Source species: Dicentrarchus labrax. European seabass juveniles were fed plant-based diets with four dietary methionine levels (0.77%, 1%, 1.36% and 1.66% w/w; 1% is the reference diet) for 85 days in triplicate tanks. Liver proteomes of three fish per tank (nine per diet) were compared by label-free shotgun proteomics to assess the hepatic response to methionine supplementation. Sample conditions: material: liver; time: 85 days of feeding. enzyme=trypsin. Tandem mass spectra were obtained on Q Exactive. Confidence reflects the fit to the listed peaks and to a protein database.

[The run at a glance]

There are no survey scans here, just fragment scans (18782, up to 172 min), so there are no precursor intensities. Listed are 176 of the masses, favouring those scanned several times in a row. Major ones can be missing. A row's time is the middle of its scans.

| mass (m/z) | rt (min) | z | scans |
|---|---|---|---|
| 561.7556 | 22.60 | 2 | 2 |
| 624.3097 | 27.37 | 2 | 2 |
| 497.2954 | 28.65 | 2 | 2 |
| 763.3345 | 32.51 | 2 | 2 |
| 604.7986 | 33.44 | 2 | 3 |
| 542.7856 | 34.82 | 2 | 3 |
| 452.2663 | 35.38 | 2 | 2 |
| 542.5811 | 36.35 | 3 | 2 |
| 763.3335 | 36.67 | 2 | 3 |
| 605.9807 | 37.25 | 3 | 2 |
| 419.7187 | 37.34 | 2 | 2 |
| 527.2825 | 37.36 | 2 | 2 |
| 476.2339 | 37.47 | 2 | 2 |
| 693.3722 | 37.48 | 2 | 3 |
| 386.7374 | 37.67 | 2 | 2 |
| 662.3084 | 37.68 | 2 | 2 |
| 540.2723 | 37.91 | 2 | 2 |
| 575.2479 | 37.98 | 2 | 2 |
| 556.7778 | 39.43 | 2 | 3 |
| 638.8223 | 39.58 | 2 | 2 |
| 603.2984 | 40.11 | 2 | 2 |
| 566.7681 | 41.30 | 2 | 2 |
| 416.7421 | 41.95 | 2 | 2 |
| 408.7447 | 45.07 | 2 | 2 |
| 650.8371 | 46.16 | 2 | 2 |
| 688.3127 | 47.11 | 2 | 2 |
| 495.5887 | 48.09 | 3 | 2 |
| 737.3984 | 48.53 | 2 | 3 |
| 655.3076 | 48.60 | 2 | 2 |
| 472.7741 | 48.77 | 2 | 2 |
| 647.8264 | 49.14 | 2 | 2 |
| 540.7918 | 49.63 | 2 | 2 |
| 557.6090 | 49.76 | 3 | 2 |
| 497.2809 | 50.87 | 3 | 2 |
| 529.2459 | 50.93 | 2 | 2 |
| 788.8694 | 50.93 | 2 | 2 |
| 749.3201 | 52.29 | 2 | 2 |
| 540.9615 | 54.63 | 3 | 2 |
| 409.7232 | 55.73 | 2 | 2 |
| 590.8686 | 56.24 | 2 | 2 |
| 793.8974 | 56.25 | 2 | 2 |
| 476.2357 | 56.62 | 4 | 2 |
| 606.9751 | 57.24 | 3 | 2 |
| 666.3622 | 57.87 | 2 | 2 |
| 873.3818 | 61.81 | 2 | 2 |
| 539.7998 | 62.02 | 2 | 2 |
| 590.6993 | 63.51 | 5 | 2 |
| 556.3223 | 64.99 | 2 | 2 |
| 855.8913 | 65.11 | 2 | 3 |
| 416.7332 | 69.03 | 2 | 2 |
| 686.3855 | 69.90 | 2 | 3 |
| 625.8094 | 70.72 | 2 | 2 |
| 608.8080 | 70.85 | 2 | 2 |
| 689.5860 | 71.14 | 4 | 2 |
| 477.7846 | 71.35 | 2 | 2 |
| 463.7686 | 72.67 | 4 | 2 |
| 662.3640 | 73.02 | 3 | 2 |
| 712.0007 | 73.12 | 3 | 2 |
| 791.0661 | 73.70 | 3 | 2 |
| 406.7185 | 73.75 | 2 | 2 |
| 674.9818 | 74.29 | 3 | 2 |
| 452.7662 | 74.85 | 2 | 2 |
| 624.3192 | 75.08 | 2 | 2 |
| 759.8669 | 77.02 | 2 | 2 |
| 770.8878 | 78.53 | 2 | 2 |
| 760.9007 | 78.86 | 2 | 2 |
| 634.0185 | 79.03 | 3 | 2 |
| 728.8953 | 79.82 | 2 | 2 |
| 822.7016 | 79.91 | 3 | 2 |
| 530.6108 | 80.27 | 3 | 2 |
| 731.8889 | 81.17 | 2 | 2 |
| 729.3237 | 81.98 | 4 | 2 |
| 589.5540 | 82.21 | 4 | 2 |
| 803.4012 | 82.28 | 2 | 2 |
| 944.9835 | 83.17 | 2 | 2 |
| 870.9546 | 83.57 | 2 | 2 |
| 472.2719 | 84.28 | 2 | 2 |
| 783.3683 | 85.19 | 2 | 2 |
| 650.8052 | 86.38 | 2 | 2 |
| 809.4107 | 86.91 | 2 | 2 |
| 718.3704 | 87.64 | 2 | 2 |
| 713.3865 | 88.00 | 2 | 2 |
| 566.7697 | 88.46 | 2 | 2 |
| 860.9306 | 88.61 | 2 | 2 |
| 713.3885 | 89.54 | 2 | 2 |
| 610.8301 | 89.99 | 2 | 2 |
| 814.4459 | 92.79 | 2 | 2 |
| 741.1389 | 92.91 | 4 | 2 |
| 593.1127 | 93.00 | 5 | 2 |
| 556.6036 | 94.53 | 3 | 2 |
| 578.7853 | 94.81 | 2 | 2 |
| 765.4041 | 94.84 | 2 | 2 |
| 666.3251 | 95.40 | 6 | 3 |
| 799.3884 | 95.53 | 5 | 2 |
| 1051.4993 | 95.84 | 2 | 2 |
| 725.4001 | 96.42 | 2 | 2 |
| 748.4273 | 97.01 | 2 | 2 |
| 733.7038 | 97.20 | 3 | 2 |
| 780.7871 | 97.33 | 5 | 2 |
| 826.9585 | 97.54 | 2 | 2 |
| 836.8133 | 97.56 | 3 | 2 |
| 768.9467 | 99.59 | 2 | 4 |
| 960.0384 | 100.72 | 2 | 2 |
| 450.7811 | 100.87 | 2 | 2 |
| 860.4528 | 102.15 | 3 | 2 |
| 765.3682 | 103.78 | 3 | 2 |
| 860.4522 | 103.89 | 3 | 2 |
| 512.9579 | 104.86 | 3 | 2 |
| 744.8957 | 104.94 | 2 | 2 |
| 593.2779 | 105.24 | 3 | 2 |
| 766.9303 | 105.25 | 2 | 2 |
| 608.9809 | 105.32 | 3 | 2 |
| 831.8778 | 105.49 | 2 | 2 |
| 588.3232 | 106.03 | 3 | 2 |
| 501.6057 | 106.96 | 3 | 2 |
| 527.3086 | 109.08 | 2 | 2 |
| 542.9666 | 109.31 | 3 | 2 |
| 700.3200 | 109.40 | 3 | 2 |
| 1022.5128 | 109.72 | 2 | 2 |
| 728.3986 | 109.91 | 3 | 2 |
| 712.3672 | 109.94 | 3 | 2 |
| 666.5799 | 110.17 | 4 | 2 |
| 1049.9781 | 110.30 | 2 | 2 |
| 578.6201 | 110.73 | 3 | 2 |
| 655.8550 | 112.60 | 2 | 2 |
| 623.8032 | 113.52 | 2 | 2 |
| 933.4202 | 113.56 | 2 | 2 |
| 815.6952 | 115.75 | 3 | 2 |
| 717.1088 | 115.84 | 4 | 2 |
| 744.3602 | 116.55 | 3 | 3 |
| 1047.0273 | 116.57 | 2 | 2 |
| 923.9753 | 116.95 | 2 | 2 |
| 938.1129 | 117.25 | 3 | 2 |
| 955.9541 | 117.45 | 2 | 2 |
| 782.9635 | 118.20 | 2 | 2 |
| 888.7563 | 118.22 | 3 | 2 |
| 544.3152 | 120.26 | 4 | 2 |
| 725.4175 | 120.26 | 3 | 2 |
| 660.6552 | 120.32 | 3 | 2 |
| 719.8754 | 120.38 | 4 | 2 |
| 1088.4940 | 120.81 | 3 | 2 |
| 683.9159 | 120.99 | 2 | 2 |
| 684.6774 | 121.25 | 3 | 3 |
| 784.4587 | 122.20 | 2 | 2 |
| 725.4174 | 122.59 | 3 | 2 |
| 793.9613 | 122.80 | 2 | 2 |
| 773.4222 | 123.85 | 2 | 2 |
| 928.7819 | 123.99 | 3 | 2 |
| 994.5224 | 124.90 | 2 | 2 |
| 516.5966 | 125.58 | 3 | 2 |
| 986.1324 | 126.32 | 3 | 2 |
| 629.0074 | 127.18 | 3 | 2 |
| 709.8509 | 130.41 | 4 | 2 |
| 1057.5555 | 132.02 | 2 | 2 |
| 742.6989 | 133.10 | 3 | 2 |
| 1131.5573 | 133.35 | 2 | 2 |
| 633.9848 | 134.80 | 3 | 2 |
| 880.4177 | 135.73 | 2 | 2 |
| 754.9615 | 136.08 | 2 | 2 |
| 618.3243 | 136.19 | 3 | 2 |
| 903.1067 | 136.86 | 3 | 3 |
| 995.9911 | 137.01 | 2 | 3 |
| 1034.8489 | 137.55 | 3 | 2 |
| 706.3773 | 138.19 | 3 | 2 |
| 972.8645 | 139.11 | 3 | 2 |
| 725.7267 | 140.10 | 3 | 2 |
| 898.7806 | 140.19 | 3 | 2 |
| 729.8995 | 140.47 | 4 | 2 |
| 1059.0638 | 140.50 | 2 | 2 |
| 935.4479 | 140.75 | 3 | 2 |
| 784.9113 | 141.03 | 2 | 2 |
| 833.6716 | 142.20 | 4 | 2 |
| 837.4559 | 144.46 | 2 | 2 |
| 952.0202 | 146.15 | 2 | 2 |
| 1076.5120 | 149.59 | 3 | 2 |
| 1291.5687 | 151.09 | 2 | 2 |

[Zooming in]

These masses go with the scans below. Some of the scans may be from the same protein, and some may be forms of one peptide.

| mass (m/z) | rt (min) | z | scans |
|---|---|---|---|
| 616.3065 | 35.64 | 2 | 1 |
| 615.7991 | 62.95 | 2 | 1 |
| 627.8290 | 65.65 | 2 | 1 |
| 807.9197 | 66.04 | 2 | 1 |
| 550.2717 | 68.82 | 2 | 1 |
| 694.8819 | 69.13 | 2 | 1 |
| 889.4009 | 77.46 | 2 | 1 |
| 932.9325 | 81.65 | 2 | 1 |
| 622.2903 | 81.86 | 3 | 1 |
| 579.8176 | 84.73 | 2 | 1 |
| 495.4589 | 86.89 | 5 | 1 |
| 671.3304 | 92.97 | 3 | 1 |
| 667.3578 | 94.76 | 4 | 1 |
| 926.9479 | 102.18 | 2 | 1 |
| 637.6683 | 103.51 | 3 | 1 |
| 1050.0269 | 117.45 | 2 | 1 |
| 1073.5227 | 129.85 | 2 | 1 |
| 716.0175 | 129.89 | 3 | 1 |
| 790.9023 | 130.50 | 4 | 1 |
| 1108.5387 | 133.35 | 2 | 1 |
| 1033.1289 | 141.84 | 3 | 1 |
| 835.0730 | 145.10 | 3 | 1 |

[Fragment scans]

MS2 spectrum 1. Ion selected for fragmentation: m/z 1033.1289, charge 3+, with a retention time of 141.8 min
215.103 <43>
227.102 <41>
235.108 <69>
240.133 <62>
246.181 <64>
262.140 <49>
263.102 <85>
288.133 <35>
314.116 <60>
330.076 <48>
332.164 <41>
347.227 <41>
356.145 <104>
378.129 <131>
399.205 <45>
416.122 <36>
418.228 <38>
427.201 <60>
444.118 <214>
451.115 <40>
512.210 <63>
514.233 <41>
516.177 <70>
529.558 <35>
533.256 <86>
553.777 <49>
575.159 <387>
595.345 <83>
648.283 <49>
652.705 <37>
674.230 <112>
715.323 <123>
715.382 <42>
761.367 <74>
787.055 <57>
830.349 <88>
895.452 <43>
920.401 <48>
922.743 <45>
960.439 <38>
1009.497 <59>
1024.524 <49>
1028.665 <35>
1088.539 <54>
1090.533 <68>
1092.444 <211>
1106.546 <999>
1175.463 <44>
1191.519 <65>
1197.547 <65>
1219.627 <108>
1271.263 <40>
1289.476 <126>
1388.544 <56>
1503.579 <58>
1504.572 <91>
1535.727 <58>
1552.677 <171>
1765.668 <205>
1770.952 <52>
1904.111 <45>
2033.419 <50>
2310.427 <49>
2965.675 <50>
Peak identities: {"246.181": "y2", "347.227": "y3", "595.345": "y5", "895.452": "y8", "1009.497": "y9", "1106.546": "y10", "553.777": "y10++", "1219.627": "y11", "330.076": "b3", "444.118": "b4", "575.159": "b5", "674.230": "b6", "1289.476": "b12", "1388.544": "b13", "1503.579": "b14", "1765.668": "b16", "1088.539": "y10-H2O", "416.122": "a4", "215.103": "internal-DV", "235.108": "internal-DF-CO", "263.102": "internal-DF", "378.129": "internal-DFD", "512.210": "internal-PNAND", "1504.572": "b14 iso1"}
Suggested sequence: C(pyrocam)DANMVGDKEADVDFDIIPNANDTFTVK
Match confidence: fair, 70%

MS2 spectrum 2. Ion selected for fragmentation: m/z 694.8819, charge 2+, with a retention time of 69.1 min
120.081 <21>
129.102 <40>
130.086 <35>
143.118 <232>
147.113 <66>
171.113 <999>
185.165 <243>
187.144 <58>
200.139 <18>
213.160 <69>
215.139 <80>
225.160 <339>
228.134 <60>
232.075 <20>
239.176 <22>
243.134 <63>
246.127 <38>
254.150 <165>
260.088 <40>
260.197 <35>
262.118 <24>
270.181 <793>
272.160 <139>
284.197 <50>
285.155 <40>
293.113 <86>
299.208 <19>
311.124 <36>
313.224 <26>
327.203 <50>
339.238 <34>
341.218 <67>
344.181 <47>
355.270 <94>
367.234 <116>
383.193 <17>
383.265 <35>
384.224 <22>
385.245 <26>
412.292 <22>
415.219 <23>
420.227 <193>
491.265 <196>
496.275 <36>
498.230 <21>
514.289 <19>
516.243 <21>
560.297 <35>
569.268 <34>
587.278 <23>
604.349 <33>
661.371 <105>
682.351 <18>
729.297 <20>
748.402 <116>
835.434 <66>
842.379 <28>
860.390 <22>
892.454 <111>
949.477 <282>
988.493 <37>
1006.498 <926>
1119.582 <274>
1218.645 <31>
Peak identities: {"147.113": "y1", "260.197": "y2", "420.227": "y3", "491.265": "y4", "604.349": "y5", "661.371": "y6", "748.402": "y7", "835.434": "y8", "892.454": "y9", "949.477": "y10", "1006.498": "y11", "1119.582": "y12", "560.297": "y12++", "1218.645": "y13", "171.113": "b2", "270.181": "b3", "383.265": "b4", "129.102": "y1-H2O", "130.086": "y1-NH3", "988.493": "y11-H2O", "143.118": "a2", "355.270": "a4", "185.165": "internal-VI-CO", "213.160": "internal-VI", "228.134": "internal-IGG", "232.075": "internal-AC(cam)", "284.197": "internal-AVI", "285.155": "internal-IGGG", "327.203": "internal-VIGG", "341.218": "internal-AVIG"}
Suggested sequence: VAVIGGGSSGLAC(cam)IK
Match confidence: firm, 99%

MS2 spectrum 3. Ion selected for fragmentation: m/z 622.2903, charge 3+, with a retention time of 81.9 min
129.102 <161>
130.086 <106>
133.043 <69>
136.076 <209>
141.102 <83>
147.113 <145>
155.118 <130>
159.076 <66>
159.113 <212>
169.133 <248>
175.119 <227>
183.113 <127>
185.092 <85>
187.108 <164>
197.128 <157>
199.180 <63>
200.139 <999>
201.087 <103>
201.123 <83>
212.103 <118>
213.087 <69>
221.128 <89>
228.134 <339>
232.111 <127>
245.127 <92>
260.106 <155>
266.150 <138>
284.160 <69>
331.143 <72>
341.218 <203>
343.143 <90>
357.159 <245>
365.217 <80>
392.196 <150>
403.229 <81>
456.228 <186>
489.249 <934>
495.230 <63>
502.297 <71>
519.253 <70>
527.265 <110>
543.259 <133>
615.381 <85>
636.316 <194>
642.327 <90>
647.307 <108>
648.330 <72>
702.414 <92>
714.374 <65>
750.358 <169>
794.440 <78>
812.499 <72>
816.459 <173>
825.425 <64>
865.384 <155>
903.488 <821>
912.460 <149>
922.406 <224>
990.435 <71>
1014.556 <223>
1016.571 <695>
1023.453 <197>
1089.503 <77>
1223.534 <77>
Peak identities: {"147.113": "y1", "392.196": "y4", "489.249": "y5", "245.127": "y5++", "636.316": "y6", "750.358": "y7", "865.384": "y8", "922.406": "y9", "1023.453": "y10", "1223.534": "y12", "187.108": "b2", "284.160": "b3", "543.259": "b5", "642.327": "b6", "129.102": "y1-H2O", "130.086": "y1-NH3", "266.150": "b3-H2O", "365.217": "b4-H2O", "159.113": "a2", "212.103": "internal-PGG", "331.143": "internal-C(cam)VA", "343.143": "internal-PGGM", "357.159": "internal-PVC(cam)", "456.228": "internal-PVC(cam)V", "527.265": "internal-PVC(cam)VA", "133.043": "C(cam) immonium"}
Suggested sequence: VSPVC(cam)VAETGDNFPGGMK
Match confidence: firm, 99%
Likely co-fragmented peptide: NLLSNSLVVER (2+), giving y1 175.119, b2 228.134, b3 341.218, y3 403.229, y4 502.297, y5 615.381, y6 702.414, y7 816.459, y8 903.488, y9 1016.571

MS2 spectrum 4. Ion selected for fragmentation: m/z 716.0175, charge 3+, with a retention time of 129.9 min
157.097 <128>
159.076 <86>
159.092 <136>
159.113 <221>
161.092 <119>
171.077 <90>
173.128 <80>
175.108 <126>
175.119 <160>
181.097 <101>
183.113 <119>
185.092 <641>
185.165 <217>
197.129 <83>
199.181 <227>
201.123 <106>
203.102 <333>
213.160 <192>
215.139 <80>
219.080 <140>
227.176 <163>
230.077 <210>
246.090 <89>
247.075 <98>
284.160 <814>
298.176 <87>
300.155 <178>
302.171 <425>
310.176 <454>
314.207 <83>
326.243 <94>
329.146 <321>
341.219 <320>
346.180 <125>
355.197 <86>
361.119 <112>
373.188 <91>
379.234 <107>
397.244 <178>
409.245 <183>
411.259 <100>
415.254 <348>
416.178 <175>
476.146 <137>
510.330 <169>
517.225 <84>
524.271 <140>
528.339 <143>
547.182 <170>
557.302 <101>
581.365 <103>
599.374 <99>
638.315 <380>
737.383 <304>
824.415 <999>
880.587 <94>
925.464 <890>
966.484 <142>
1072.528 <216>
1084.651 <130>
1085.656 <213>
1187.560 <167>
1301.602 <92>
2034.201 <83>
Peak identities: {"310.176": "y2", "409.245": "y3", "524.271": "y4", "638.315": "y5", "737.383": "y6", "824.415": "y7", "925.464": "y8", "1072.528": "y9", "1187.560": "y10", "1301.602": "y11", "203.102": "b2", "302.171": "b3", "415.254": "b4", "528.339": "b5", "599.374": "b6", "185.092": "b2-H2O", "284.160": "b3-H2O", "397.244": "b4-H2O", "510.330": "b5-H2O", "581.365": "b6-H2O", "175.108": "a2", "173.128": "internal-TV-CO", "183.113": "internal-TV-H2O", "185.165": "internal-VL-CO", "199.181": "internal-LL-CO", "201.123": "internal-TV", "213.160": "internal-VL", "219.080": "internal-DM-CO", "227.176": "internal-LL", "230.077": "internal-ND", "246.090": "internal-MN", "247.075": "internal-DM", "300.155": "internal-LAD", "314.207": "internal-TVL", "326.243": "internal-VLL", "329.146": "internal-VND", "361.119": "internal-DMN", "416.178": "internal-SVND", "476.146": "internal-DMND"}
Suggested sequence: TTVLLADMNDFTSVNDVYK
Match confidence: firm, 99%

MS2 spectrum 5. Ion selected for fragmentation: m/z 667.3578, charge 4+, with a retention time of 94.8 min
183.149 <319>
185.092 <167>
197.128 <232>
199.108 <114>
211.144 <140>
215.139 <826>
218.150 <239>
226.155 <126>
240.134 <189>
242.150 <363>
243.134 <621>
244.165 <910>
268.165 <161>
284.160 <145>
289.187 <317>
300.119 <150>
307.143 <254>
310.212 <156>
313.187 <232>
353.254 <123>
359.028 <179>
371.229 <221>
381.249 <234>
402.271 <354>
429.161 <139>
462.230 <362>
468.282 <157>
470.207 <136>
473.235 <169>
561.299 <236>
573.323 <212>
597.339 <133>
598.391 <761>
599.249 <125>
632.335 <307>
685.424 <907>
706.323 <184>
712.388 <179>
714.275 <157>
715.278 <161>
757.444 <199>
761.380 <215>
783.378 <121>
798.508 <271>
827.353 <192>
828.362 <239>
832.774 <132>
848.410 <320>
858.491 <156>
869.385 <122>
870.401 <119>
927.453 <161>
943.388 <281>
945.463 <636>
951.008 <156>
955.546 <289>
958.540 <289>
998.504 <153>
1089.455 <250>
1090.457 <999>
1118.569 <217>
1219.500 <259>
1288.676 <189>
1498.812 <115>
Peak identities: {"218.150": "y2", "289.187": "y3", "402.271": "y4", "598.391": "y6", "685.424": "y7", "798.508": "y8", "958.540": "y9", "1118.569": "y10", "1288.676": "y12", "1498.812": "y14", "832.774": "y23+++", "268.165": "internal-PIG", "284.160": "internal-SPV", "310.212": "internal-PVL", "313.187": "internal-LQA", "381.249": "internal-PIGL"}
Suggested sequence: AVLQAFHGESKPIGLC(cam)C(cam)ISPVLAAK
Match confidence: good, 90%
Likely co-fragmented peptide: IEFDLDEYC(cam)K (2+), giving b2 243.134, y2 307.143, y3 470.207, y4 599.249, y5 714.275, y8 1089.455

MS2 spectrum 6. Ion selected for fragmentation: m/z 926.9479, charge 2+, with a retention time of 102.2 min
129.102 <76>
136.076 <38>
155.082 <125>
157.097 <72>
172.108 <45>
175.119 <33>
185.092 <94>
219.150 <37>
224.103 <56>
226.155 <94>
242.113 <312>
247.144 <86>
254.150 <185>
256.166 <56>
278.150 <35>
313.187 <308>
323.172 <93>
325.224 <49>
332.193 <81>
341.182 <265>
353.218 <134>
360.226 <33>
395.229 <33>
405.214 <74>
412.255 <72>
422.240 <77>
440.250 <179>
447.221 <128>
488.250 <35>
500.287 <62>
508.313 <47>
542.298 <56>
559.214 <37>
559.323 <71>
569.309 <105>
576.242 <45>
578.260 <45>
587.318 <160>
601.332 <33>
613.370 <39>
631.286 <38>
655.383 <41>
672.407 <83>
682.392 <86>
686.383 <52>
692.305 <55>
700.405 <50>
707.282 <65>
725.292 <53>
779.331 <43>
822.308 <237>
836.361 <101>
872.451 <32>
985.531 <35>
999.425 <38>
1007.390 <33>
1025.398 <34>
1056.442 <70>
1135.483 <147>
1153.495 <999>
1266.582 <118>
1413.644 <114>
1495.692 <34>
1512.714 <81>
Peak identities: {"332.193": "y3", "447.221": "y4", "578.260": "y5", "692.305": "y6", "779.331": "y7", "836.361": "y8", "999.425": "y9", "1056.442": "y10", "1153.495": "y11", "1266.582": "y12", "1413.644": "y13", "1512.714": "y14", "185.092": "b2", "242.113": "b3", "341.182": "b4", "440.250": "b5", "587.318": "b6", "700.405": "b7", "129.102": "y1-H2O", "1135.483": "y11-H2O", "1495.692": "y14-NH3", "224.103": "b3-H2O", "323.172": "b4-H2O", "422.240": "b5-H2O", "569.309": "b6-H2O", "682.392": "b7-H2O", "157.097": "a2", "313.187": "a4", "412.255": "a5", "559.323": "a6", "672.407": "a7", "155.082": "internal-PG", "219.150": "internal-VF-CO", "247.144": "internal-VF", "254.150": "internal-PGV", "256.166": "internal-GVV", "353.218": "internal-PGVV", "360.226": "internal-VFL", "500.287": "internal-PGVVF", "576.242": "internal-PGYGSN", "613.370": "internal-PGVVFL", "136.076": "Y immonium"}
Suggested sequence: SPGVVFLPGYGSNMN(deam)GQK
Match confidence: firm, 99%

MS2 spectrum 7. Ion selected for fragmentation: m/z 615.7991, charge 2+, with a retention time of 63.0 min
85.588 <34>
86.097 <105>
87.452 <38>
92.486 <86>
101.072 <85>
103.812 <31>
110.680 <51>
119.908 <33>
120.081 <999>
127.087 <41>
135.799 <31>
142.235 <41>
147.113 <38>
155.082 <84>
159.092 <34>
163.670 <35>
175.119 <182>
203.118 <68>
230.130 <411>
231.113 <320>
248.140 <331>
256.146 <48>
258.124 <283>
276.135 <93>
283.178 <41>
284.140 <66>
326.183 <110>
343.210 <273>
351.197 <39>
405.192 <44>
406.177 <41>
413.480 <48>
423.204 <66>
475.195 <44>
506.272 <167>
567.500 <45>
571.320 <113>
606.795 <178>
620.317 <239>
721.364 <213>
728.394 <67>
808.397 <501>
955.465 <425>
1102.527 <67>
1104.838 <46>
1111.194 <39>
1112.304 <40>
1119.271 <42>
Peak identities: {"175.119": "y1", "343.210": "y3", "506.272": "y4", "620.317": "y5", "721.364": "y6", "808.397": "y7", "955.465": "y8", "1102.527": "y9", "276.135": "b2", "423.204": "b3", "326.183": "y3-NH3", "258.124": "b2-H2O", "405.192": "b3-H2O", "406.177": "b3-NH3", "101.072": "a1", "248.140": "a2", "606.795": "prec-H2O++", "120.081": "F immonium"}
Suggested sequence: QFFSTNYPAR
Match confidence: firm, 99%

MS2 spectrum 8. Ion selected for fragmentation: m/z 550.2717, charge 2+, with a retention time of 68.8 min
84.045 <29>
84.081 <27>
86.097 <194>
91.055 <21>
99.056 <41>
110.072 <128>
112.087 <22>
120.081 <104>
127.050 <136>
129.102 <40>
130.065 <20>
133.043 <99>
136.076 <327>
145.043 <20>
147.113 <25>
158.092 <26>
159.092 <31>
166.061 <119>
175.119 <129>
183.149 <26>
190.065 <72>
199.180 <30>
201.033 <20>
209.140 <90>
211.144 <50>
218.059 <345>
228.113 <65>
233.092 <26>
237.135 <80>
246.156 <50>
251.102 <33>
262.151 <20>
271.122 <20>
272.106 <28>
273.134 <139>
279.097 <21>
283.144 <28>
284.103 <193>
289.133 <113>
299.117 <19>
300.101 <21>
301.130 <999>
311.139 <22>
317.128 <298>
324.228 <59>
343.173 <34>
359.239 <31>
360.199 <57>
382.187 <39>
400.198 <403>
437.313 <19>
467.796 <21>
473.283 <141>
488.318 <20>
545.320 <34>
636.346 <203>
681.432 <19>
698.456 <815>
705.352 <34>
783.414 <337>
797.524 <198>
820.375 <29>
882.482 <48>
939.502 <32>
Peak identities: {"175.119": "y1", "246.156": "y2", "360.199": "y3", "473.283": "y4", "636.346": "y5", "783.414": "y6", "882.482": "y7", "939.502": "y8", "218.059": "b2", "317.128": "b3", "158.092": "y1-NH3", "343.173": "y3-NH3", "299.117": "b3-H2O", "133.043": "a1", "190.065": "a2", "289.133": "a3", "86.097": "L/I immonium", "112.087": "R-NH3 immonium", "120.081": "F immonium", "136.076": "Y immonium"}
Suggested sequence: C(cam)GVFYLNAR
Match confidence: firm, 99%

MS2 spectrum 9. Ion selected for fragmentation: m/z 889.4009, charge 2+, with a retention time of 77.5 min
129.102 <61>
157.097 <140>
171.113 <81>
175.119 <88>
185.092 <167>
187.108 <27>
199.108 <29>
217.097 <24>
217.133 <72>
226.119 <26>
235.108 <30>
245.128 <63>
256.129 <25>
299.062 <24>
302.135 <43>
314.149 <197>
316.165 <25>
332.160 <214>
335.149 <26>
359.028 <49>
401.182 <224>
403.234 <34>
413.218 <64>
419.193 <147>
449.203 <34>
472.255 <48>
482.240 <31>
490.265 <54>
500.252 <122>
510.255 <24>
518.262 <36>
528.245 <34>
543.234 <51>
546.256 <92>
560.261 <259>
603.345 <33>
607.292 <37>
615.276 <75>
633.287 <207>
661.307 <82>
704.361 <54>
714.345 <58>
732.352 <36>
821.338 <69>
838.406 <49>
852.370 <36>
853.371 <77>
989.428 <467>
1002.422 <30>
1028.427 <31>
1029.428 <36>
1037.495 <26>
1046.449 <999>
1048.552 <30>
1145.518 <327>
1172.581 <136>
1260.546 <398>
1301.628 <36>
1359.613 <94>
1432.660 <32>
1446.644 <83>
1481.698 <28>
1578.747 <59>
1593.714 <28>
Peak identities: {"175.119": "y1", "335.149": "y2", "560.261": "y5", "661.307": "y6", "821.338": "y7", "989.428": "y9", "1046.449": "y10", "1145.518": "y11", "1260.546": "y12", "1359.613": "y13", "1446.644": "y14", "1593.714": "y15", "185.092": "b2", "332.160": "b3", "419.193": "b4", "518.262": "b5", "633.287": "b6", "732.352": "b7", "543.234": "y5-NH3", "1029.428": "y10-NH3", "314.149": "b3-H2O", "401.182": "b4-H2O", "500.252": "b5-H2O", "615.276": "b6-H2O", "714.345": "b7-H2O", "157.097": "a2", "490.265": "a5", "704.361": "a7", "171.113": "internal-TP-CO", "187.108": "internal-SV", "199.108": "internal-TP", "217.097": "internal-FS-H2O", "217.133": "internal-PF-CO", "226.119": "internal-GPA", "235.108": "internal-FS", "245.128": "internal-PF", "256.129": "internal-TPG", "302.135": "internal-SVD", "449.203": "internal-FSVD", "546.256": "internal-PFSVD"}
Suggested sequence: SPFSVDVGPAC(cam)TPGAC(cam)R
Match confidence: firm, 99%

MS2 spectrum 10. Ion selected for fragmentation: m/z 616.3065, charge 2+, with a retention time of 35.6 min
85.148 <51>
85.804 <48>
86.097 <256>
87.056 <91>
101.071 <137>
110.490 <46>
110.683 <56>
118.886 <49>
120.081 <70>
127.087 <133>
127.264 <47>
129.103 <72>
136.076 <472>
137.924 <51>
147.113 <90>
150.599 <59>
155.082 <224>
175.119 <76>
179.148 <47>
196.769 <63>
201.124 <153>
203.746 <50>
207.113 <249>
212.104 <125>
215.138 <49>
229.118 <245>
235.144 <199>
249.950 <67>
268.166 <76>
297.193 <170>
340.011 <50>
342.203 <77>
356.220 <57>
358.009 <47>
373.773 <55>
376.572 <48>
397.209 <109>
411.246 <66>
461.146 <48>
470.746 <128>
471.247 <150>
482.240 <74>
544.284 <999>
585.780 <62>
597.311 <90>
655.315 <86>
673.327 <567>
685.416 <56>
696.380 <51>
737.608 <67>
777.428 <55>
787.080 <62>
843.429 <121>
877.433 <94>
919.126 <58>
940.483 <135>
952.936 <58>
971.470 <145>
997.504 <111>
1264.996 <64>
Peak identities: {"175.119": "y1", "544.284": "y5", "673.327": "y6", "843.429": "y8", "940.483": "y9", "470.746": "y9++", "997.504": "y10", "655.315": "y6-H2O", "207.113": "a2", "127.087": "internal-GP-CO", "155.082": "internal-GP", "212.104": "internal-GPG", "268.166": "internal-PGI", "397.209": "internal-PGIE", "86.097": "L/I immonium", "87.056": "N immonium", "136.076": "Y immonium", "471.247": "y9++ iso1"}
Suggested sequence: AYGPGIEPTGNR
Match confidence: firm, 99%

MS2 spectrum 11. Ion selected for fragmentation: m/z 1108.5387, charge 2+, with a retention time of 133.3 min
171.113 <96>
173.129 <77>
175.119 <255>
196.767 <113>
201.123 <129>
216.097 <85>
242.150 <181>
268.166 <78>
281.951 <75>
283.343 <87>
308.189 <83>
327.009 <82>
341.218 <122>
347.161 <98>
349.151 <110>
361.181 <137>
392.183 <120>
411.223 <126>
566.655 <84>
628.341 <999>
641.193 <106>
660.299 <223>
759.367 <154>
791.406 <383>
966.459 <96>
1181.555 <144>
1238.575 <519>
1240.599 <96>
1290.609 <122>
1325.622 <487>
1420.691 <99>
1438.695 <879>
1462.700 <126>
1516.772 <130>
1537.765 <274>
Peak identities: nothing assigned
Suggested sequence: no reliable match

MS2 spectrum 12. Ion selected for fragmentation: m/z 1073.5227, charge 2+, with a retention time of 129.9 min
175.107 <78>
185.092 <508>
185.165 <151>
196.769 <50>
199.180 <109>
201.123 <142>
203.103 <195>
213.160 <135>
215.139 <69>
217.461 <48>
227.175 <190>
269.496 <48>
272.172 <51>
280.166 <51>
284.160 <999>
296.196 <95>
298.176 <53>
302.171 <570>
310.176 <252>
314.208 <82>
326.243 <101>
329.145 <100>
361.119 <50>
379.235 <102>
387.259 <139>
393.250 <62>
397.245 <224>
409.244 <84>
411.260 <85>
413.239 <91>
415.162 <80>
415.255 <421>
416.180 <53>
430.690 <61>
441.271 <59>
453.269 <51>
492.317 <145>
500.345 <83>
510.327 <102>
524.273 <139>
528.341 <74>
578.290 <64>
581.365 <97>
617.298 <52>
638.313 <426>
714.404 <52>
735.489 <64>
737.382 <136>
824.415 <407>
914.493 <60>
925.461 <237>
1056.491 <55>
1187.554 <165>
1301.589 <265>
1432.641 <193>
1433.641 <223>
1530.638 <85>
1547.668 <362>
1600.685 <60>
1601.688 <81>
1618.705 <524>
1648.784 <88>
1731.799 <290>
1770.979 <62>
Same neutral mass as scan 4, in a different charge state and at about the same time. The peaks in common include that scan's y3, y4, y5, y6, y7, y8, y10 and y11.
Peak identities: {"310.176": "y2", "409.244": "y3", "524.273": "y4", "638.313": "y5", "737.382": "y6", "824.415": "y7", "925.461": "y8", "1187.554": "y10", "1301.589": "y11", "1432.641": "y12", "1547.668": "y13", "1618.705": "y14", "1731.799": "y15", "203.103": "b2", "302.171": "b3", "415.255": "b4", "528.341": "b5", "714.404": "b7", "1530.638": "y13-NH3", "1600.685": "y14-H2O", "1601.688": "y14-NH3", "185.092": "b2-H2O", "284.160": "b3-H2O", "397.245": "b4-H2O", "510.327": "b5-H2O", "581.365": "b6-H2O", "175.107": "a2", "387.259": "a4", "500.345": "a5", "185.165": "internal-VL-CO", "199.180": "internal-LL-CO", "201.123": "internal-TV", "213.160": "internal-VL", "227.175": "internal-LL", "296.196": "internal-TVL-H2O", "314.208": "internal-TVL", "326.243": "internal-VLL", "329.145": "internal-VND", "361.119": "internal-DMN", "413.239": "internal-LLAD", "416.180": "internal-SVND", "1433.641": "y12 iso1"}
Suggested sequence: TTVLLADMNDFTSVNDVYK
Match confidence: firm, 99%

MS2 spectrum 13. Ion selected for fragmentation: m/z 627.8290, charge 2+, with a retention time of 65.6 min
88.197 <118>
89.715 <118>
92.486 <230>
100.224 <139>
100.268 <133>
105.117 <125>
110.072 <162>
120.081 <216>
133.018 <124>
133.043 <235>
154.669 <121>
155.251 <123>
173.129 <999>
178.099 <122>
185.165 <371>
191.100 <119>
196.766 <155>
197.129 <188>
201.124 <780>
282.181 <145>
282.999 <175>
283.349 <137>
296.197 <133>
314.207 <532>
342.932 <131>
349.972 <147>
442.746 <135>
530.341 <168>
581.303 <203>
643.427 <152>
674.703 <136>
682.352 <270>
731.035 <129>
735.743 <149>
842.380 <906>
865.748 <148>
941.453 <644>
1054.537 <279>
Peak identities: {"581.303": "y5", "682.352": "y6", "842.380": "y7", "941.453": "y8", "1054.537": "y9", "201.124": "b2", "314.207": "b3", "296.197": "b3-H2O", "173.129": "a2", "133.043": "C(cam) immonium"}
Suggested sequence: SILVC(cam)TGVYSR
Match confidence: firm, 99%

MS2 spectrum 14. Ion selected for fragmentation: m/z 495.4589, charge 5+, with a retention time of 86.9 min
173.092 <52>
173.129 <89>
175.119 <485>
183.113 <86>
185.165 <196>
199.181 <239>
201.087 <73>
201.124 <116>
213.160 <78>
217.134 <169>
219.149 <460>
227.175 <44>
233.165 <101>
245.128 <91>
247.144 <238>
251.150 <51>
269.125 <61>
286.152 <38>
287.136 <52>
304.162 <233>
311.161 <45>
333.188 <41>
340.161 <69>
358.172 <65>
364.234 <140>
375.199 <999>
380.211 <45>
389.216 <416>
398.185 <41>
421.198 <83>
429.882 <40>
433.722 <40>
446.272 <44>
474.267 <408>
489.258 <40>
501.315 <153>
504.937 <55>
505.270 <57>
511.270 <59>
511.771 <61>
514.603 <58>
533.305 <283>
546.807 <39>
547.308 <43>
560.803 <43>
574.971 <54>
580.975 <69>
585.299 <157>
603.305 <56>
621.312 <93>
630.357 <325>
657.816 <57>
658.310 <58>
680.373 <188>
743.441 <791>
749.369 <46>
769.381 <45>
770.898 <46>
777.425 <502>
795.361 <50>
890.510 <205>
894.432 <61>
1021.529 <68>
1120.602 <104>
Peak identities: {"175.119": "y1", "304.162": "y2", "375.199": "y3", "474.267": "y4", "227.175": "b2", "364.234": "b3", "1021.529": "b9", "511.270": "b9++", "1120.602": "b10", "560.803": "b10++", "770.898": "b13++", "580.975": "b15+++", "286.152": "y2-H2O", "287.136": "y2-NH3", "358.172": "y3-NH3", "585.299": "y5-NH3", "199.181": "a2", "421.198": "internal-PWH", "621.312": "internal-PWHIS", "511.771": "b9++ iso1"}
Suggested sequence: LIHGLKDEDVPWHISMQVAER
Match confidence: firm, 99%

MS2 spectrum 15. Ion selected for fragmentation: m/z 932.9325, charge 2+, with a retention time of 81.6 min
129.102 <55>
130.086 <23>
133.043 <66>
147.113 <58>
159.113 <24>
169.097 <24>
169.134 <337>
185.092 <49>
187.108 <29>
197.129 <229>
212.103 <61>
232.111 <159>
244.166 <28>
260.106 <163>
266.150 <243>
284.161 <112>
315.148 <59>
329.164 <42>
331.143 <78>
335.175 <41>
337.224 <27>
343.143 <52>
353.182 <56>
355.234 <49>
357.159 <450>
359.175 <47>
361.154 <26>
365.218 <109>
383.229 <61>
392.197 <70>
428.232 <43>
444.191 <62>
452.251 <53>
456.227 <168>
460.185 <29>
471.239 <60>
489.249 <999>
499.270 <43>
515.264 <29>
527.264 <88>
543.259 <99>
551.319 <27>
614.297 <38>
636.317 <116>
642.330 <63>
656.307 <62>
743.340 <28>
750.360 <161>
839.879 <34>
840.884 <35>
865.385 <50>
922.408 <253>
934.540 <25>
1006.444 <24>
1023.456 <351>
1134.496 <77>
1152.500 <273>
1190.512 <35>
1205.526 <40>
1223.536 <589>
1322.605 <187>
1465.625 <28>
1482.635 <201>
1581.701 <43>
Same neutral mass as scan 3, in a different charge state and at about the same time. The peaks in common include scan 3's y4, y5, y6, y7, y8, y9, y10 and y12.
Peak identities: {"147.113": "y1", "335.175": "y3", "392.197": "y4", "489.249": "y5", "636.317": "y6", "750.360": "y7", "865.385": "y8", "922.408": "y9", "1023.456": "y10", "1152.500": "y11", "1223.536": "y12", "1322.605": "y13", "1482.635": "y14", "1581.701": "y15", "839.879": "y16++", "187.108": "b2", "284.161": "b3", "383.229": "b4", "543.259": "b5", "642.330": "b6", "129.102": "y1-H2O", "130.086": "y1-NH3", "1134.496": "y11-H2O", "1205.526": "y12-H2O", "169.097": "b2-H2O", "266.150": "b3-H2O", "365.218": "b4-H2O", "159.113": "a2", "355.234": "a4", "515.264": "a5", "169.134": "internal-PV-CO", "185.092": "internal-SP", "197.129": "internal-PV", "212.103": "internal-PGG", "232.111": "internal-VC(cam)-CO", "260.106": "internal-VC(cam)", "331.143": "internal-C(cam)VA", "343.143": "internal-PGGM", "357.159": "internal-PVC(cam)", "359.175": "internal-VC(cam)V", "444.191": "internal-SPVC(cam)", "456.227": "internal-PVC(cam)V", "460.185": "internal-C(cam)VAE", "527.264": "internal-PVC(cam)VA", "656.307": "internal-PVC(cam)VAE", "133.043": "C(cam) immonium"}
Suggested sequence: VSPVC(cam)VAETGDNFPGGMK
Match confidence: firm, 99%

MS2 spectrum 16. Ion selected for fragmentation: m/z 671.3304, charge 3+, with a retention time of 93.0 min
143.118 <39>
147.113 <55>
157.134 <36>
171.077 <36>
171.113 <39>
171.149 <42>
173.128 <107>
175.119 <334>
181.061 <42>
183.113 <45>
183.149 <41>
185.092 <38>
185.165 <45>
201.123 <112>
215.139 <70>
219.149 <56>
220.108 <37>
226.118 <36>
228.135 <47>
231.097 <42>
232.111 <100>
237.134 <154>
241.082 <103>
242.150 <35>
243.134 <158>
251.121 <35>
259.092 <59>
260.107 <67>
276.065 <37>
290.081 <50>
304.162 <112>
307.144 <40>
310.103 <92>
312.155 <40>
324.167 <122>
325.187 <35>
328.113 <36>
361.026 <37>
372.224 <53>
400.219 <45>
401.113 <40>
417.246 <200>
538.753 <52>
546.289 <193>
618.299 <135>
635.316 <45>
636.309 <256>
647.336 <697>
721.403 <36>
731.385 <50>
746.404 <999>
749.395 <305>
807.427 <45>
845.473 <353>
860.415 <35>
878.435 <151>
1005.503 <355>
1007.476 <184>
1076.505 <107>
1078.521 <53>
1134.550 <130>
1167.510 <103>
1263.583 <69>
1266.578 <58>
Peak identities: {"175.119": "y1", "304.162": "y2", "417.246": "y3", "546.289": "y4", "647.336": "y5", "746.404": "y6", "845.473": "y7", "1005.503": "y8", "1134.550": "y9", "1263.583": "y10", "237.134": "b2", "324.167": "b3", "636.309": "b7", "749.395": "b8", "878.435": "b9", "1007.476": "b10", "1167.510": "b11", "1266.578": "b12", "400.219": "y3-NH3", "618.299": "b7-H2O", "731.385": "b8-H2O", "721.403": "a8", "173.128": "internal-VT-CO", "183.113": "internal-VT-H2O", "185.092": "internal-SP", "201.123": "internal-VT", "215.139": "internal-LE-CO", "231.097": "internal-TE", "232.111": "internal-C(cam)V-CO", "241.082": "internal-EE-H2O", "242.150": "internal-GAL", "243.134": "internal-LE", "259.092": "internal-EE", "260.107": "internal-C(cam)V", "290.081": "internal-EC(cam)"}
Suggested sequence: VHSPSGALEEC(cam)VVTELER
Match confidence: firm, 99%

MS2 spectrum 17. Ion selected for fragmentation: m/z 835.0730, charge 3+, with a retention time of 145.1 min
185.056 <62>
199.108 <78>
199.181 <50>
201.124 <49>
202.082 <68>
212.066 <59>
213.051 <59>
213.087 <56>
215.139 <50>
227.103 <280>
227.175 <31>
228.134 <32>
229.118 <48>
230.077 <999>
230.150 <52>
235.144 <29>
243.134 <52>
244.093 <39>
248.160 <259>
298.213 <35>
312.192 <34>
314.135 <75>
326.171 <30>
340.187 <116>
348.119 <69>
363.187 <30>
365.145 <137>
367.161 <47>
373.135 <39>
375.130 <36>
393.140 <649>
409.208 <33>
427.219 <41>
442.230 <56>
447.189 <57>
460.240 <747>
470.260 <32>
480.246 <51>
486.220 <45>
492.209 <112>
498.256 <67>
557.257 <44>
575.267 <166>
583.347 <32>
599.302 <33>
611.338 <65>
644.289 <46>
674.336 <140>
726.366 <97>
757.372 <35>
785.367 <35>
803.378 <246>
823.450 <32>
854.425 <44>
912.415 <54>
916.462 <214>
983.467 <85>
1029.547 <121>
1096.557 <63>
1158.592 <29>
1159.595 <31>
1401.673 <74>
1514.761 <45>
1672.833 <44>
Peak identities: {"248.160": "y2", "363.187": "y3", "460.240": "y4", "575.267": "y5", "674.336": "y6", "803.378": "y7", "916.462": "y8", "1029.547": "y9", "1158.592": "y10", "1401.673": "y12", "1514.761": "y13", "1672.833": "y15", "230.077": "b2", "393.140": "b3", "492.209": "b4", "230.150": "y2-H2O", "442.230": "y4-H2O", "557.257": "y5-H2O", "785.367": "y7-H2O", "212.066": "b2-H2O", "213.051": "b2-NH3", "375.130": "b3-H2O", "202.082": "a2", "365.145": "a3", "199.108": "internal-PE-CO", "199.181": "internal-LI-CO", "201.124": "internal-IS", "213.087": "internal-DP", "215.139": "internal-EI-CO", "227.103": "internal-PE", "227.175": "internal-LI", "229.118": "internal-LD", "243.134": "internal-EI", "244.093": "internal-DQ", "314.135": "internal-PDT", "326.171": "internal-VPE", "340.187": "internal-PEI", "373.135": "internal-DQE", "427.219": "internal-PEIS", "486.220": "internal-LDQE", "498.256": "internal-PEISA", "611.338": "internal-PEISAL", "1159.595": "y10 iso1"}
Suggested sequence: DNYVPEISALDQELIEVDPDTK
Match confidence: firm, 99%

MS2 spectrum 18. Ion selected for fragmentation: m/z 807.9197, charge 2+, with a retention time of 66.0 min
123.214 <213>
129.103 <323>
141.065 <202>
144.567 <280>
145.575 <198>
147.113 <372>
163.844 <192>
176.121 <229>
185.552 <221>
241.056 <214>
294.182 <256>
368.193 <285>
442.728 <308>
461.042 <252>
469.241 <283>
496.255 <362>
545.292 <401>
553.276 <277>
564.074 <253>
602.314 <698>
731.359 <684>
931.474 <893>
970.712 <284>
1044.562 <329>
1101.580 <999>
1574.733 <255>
Peak identities: {"147.113": "y1", "545.292": "y5", "602.314": "y6", "731.359": "y7", "931.474": "y9", "1044.562": "y10", "1101.580": "y11", "129.103": "y1-H2O", "496.255": "b7-H2O", "553.276": "b8-H2O"}
Suggested sequence: GAGTGGLGLTVEGPTEAK
Match confidence: good, 90%

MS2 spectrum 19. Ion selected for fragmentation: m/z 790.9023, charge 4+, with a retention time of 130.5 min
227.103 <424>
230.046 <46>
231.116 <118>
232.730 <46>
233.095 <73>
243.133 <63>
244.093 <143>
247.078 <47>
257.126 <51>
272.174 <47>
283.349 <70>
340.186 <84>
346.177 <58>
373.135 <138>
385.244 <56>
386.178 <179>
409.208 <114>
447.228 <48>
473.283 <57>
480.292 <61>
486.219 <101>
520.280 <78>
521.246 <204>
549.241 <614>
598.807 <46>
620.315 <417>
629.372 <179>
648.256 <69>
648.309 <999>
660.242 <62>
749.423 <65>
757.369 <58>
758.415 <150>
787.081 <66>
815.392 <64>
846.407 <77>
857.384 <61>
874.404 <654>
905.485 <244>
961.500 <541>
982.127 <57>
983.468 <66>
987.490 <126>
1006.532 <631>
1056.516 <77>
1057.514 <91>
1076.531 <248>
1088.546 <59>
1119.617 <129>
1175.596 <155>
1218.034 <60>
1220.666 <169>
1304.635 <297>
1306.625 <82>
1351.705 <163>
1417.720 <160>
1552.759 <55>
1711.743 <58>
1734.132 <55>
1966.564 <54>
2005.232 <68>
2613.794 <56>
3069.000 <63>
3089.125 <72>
Peak identities: {"520.280": "y4", "749.423": "y6", "961.500": "y8", "1076.531": "y9", "1175.596": "y10", "1304.635": "y11", "1417.720": "y12", "386.178": "b3", "549.241": "b4", "648.309": "b5", "874.404": "b7", "987.490": "b8", "857.384": "b7-NH3", "1056.516": "b9-H2O", "521.246": "a4", "620.315": "a5", "846.407": "a7", "227.103": "internal-PE", "243.133": "internal-EI", "244.093": "internal-DQ", "340.186": "internal-PEI", "373.135": "internal-DQE", "385.244": "internal-ISAL", "486.219": "internal-LDQE", "1057.514": "b9-H2O iso1"}
Suggested sequence: RDNYVPEISALDQELIEVDPDTKEMLK
Match confidence: good, 90%

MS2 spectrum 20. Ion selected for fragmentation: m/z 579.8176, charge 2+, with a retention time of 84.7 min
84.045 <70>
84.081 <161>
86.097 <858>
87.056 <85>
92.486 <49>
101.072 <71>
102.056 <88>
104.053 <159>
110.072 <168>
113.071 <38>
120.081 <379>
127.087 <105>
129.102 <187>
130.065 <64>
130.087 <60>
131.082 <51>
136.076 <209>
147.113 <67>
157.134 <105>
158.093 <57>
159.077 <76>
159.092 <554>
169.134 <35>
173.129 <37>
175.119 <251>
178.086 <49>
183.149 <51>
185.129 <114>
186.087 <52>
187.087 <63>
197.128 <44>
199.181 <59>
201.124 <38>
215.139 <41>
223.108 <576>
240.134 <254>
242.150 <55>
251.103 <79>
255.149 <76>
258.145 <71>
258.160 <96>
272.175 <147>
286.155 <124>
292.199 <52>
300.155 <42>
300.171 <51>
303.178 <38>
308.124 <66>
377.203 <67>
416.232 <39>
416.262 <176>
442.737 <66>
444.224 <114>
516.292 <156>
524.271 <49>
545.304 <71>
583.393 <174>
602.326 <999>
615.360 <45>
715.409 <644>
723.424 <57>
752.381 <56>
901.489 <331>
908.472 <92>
Peak identities: {"175.119": "y1", "303.178": "y2", "416.262": "y3", "545.304": "y4", "602.326": "y5", "715.409": "y6", "901.489": "y7", "159.077": "b2", "258.145": "b3", "444.224": "b4", "158.093": "y1-NH3", "442.737": "y7-NH3++", "240.134": "b3-H2O", "131.082": "a2", "416.232": "a4", "242.150": "internal-LQ", "258.160": "internal-VW-CO", "272.175": "internal-WL-CO", "286.155": "internal-VW", "300.155": "internal-LGE", "300.171": "internal-WL", "84.045": "E-H2O immonium", "86.097": "L/I immonium", "101.072": "Q immonium", "102.056": "E immonium", "159.092": "W immonium"}
Suggested sequence: ASVWLGELQR
Match confidence: firm, 99%

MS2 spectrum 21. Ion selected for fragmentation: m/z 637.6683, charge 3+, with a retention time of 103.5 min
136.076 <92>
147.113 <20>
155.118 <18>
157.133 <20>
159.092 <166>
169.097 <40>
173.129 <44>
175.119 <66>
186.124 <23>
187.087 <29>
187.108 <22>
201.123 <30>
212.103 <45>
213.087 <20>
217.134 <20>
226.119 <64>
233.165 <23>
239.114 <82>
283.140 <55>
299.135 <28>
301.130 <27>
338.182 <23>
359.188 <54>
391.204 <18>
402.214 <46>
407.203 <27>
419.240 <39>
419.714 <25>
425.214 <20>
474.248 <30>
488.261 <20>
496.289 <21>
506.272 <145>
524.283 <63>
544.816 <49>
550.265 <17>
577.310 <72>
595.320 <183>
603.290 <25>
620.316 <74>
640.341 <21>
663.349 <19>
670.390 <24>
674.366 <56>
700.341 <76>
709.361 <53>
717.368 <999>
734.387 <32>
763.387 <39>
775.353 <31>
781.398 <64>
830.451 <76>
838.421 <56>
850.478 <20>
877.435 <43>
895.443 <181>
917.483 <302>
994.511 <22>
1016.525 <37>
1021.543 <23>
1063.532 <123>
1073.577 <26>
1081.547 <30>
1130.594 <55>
Peak identities: {"175.119": "y1", "419.240": "y3", "506.272": "y4", "620.316": "y5", "717.368": "y6", "359.188": "y6++", "830.451": "y7", "917.483": "y8", "1073.577": "y10", "1130.594": "y11", "239.114": "b2", "338.182": "b3", "425.214": "b4", "524.283": "b5", "595.320": "b6", "781.398": "b7", "391.204": "b7++", "838.421": "b8", "419.714": "b8++", "895.443": "b9", "994.511": "b10", "1081.547": "b11", "402.214": "y3-NH3", "488.261": "y4-H2O", "603.290": "y5-NH3", "700.341": "y6-NH3", "407.203": "b4-H2O", "577.310": "b6-H2O", "763.387": "b7-H2O", "877.435": "b9-H2O", "1063.532": "b11-H2O", "496.289": "a5", "169.097": "internal-VS-H2O", "173.129": "internal-TV-CO", "187.108": "internal-VS", "201.123": "internal-TV", "212.103": "internal-PN", "299.135": "internal-PNS", "301.130": "internal-WGG", "159.092": "W immonium"}
Suggested sequence: HTVSVAWGGVSIPNSPFR
Match confidence: firm, 99%

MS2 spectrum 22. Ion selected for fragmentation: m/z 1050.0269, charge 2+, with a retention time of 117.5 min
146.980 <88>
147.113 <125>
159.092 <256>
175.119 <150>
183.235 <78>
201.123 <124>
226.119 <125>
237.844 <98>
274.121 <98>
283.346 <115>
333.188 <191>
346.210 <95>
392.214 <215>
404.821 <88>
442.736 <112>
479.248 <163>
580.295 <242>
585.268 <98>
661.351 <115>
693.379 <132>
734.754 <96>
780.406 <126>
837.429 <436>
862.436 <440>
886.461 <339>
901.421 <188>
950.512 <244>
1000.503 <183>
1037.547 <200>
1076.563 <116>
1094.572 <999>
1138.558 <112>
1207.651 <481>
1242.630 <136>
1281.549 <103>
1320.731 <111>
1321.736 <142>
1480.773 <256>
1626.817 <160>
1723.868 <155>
Peak identities: {"147.113": "y1", "392.214": "y4", "479.248": "y5", "580.295": "y6", "693.379": "y7", "780.406": "y8", "837.429": "y9", "950.512": "y10", "1037.547": "y11", "1094.572": "y12", "1207.651": "y13", "1320.731": "y14", "1480.773": "y15", "201.123": "b2", "1076.563": "y12-H2O", "274.121": "internal-C(cam)L", "1321.736": "y14 iso1"}
Suggested sequence: LSTTSEC(cam)LLGSLGSLTSSTGK
Match confidence: firm, 99%

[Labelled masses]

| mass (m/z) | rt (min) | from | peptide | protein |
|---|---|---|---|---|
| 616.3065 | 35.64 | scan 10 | AYGPGIEPTGNR | flnbl |
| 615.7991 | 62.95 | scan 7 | QFFSTNYPAR | 2-iminobutanoate/2-iminopropanoate deaminase (A0A8C4DVH9) |
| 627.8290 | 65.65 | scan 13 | SILVC(cam)TGVYSR | hdhd5 |
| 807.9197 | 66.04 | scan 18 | GAGTGGLGLTVEGPTEAK | flnbl |
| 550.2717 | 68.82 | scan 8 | C(cam)GVFYLNAR | Thioredoxin reductase 1, cytoplasmic (A0A8P4K6V0) |
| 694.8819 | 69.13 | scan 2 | VAVIGGGSSGLAC(cam)IK | Flavin-containing monooxygenase (A0A8P4GFA4) |
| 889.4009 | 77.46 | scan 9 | SPFSVDVGPAC(cam)TPGAC(cam)R | flnbl |
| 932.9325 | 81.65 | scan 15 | VSPVC(cam)VAETGDNFPGGMK | chymotrypsin (A0A8C4GRJ5) |
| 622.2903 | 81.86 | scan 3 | VSPVC(cam)VAETGDNFPGGMK | chymotrypsin (A0A8C4GRJ5) |
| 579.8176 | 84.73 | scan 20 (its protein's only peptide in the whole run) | ASVWLGELQR | Transportin-3 (A0A8C4I2U3) (rests on one peptide) |
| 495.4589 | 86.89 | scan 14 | LIHGLKDEDVPWHISMQVAER | Palmitoyl-protein thioesterase ABHD10, mitochondrial (A0A8P4KE15) |
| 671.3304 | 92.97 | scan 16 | VHSPSGALEEC(cam)VVTELER | flnbl |
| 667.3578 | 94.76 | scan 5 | AVLQAFHGESKPIGLC(cam)C(cam)ISPVLAAK | Zgc:162944 (A0A8P4FWI3) |
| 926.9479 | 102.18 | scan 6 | SPGVVFLPGYGSNMN(deam)GQK | Palmitoyl-protein thioesterase ABHD10, mitochondrial (A0A8P4KE15) |
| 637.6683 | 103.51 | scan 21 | HTVSVAWGGVSIPNSPFR | flnbl |
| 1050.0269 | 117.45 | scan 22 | LSTTSEC(cam)LLGSLGSLTSSTGK | ppp1r21 |
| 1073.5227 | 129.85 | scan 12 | TTVLLADMNDFTSVNDVYK | 2-iminobutanoate/2-iminopropanoate deaminase (A0A8C4DVH9) |
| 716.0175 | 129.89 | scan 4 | TTVLLADMNDFTSVNDVYK | 2-iminobutanoate/2-iminopropanoate deaminase (A0A8C4DVH9) |
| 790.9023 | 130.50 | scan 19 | RDNYVPEISALDQELIEVDPDTKEMLK | Small ribosomal subunit protein eS17 (A0A8C4I140) |
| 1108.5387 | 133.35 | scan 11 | unknown | - |
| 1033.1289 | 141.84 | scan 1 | C(pyrocam)DANMVGDKEADVDFDIIPNANDTFTVK (uncertain) | flnbl, if the peptide is right |
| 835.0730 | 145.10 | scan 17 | DNYVPEISALDQELIEVDPDTK | Small ribosomal subunit protein eS17 (A0A8C4I140) |

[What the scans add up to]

- Scans 4, 7 and 12: 2 peptides of 2-iminobutanoate/2-iminopropanoate deaminase (LOC127366406, A0A8C4DVH9). These scans cover residues 79-107 of its 136 residues.
- Scans 6 and 14: 2 peptides of Palmitoyl-protein thioesterase ABHD10, mitochondrial (A0A8P4KE15). These scans cover residues 84-101 and 252-272 of its 314 residues.
- Scans 9, 10, 16, 18 and 21: 5 peptides of Filamin B (flnbl, A0A8C4ELE5). These scans cover residues 258-269, 439-455, 715-732, 1062-1079 and 2334-2351 of its 2615 residues. Scan 1 may belong here too.
- Scans 17 and 19: 2 peptides of Small ribosomal subunit protein eS17 (LOC127351145, A0A8C4I140). These scans cover residues 83-109 of its 136 residues.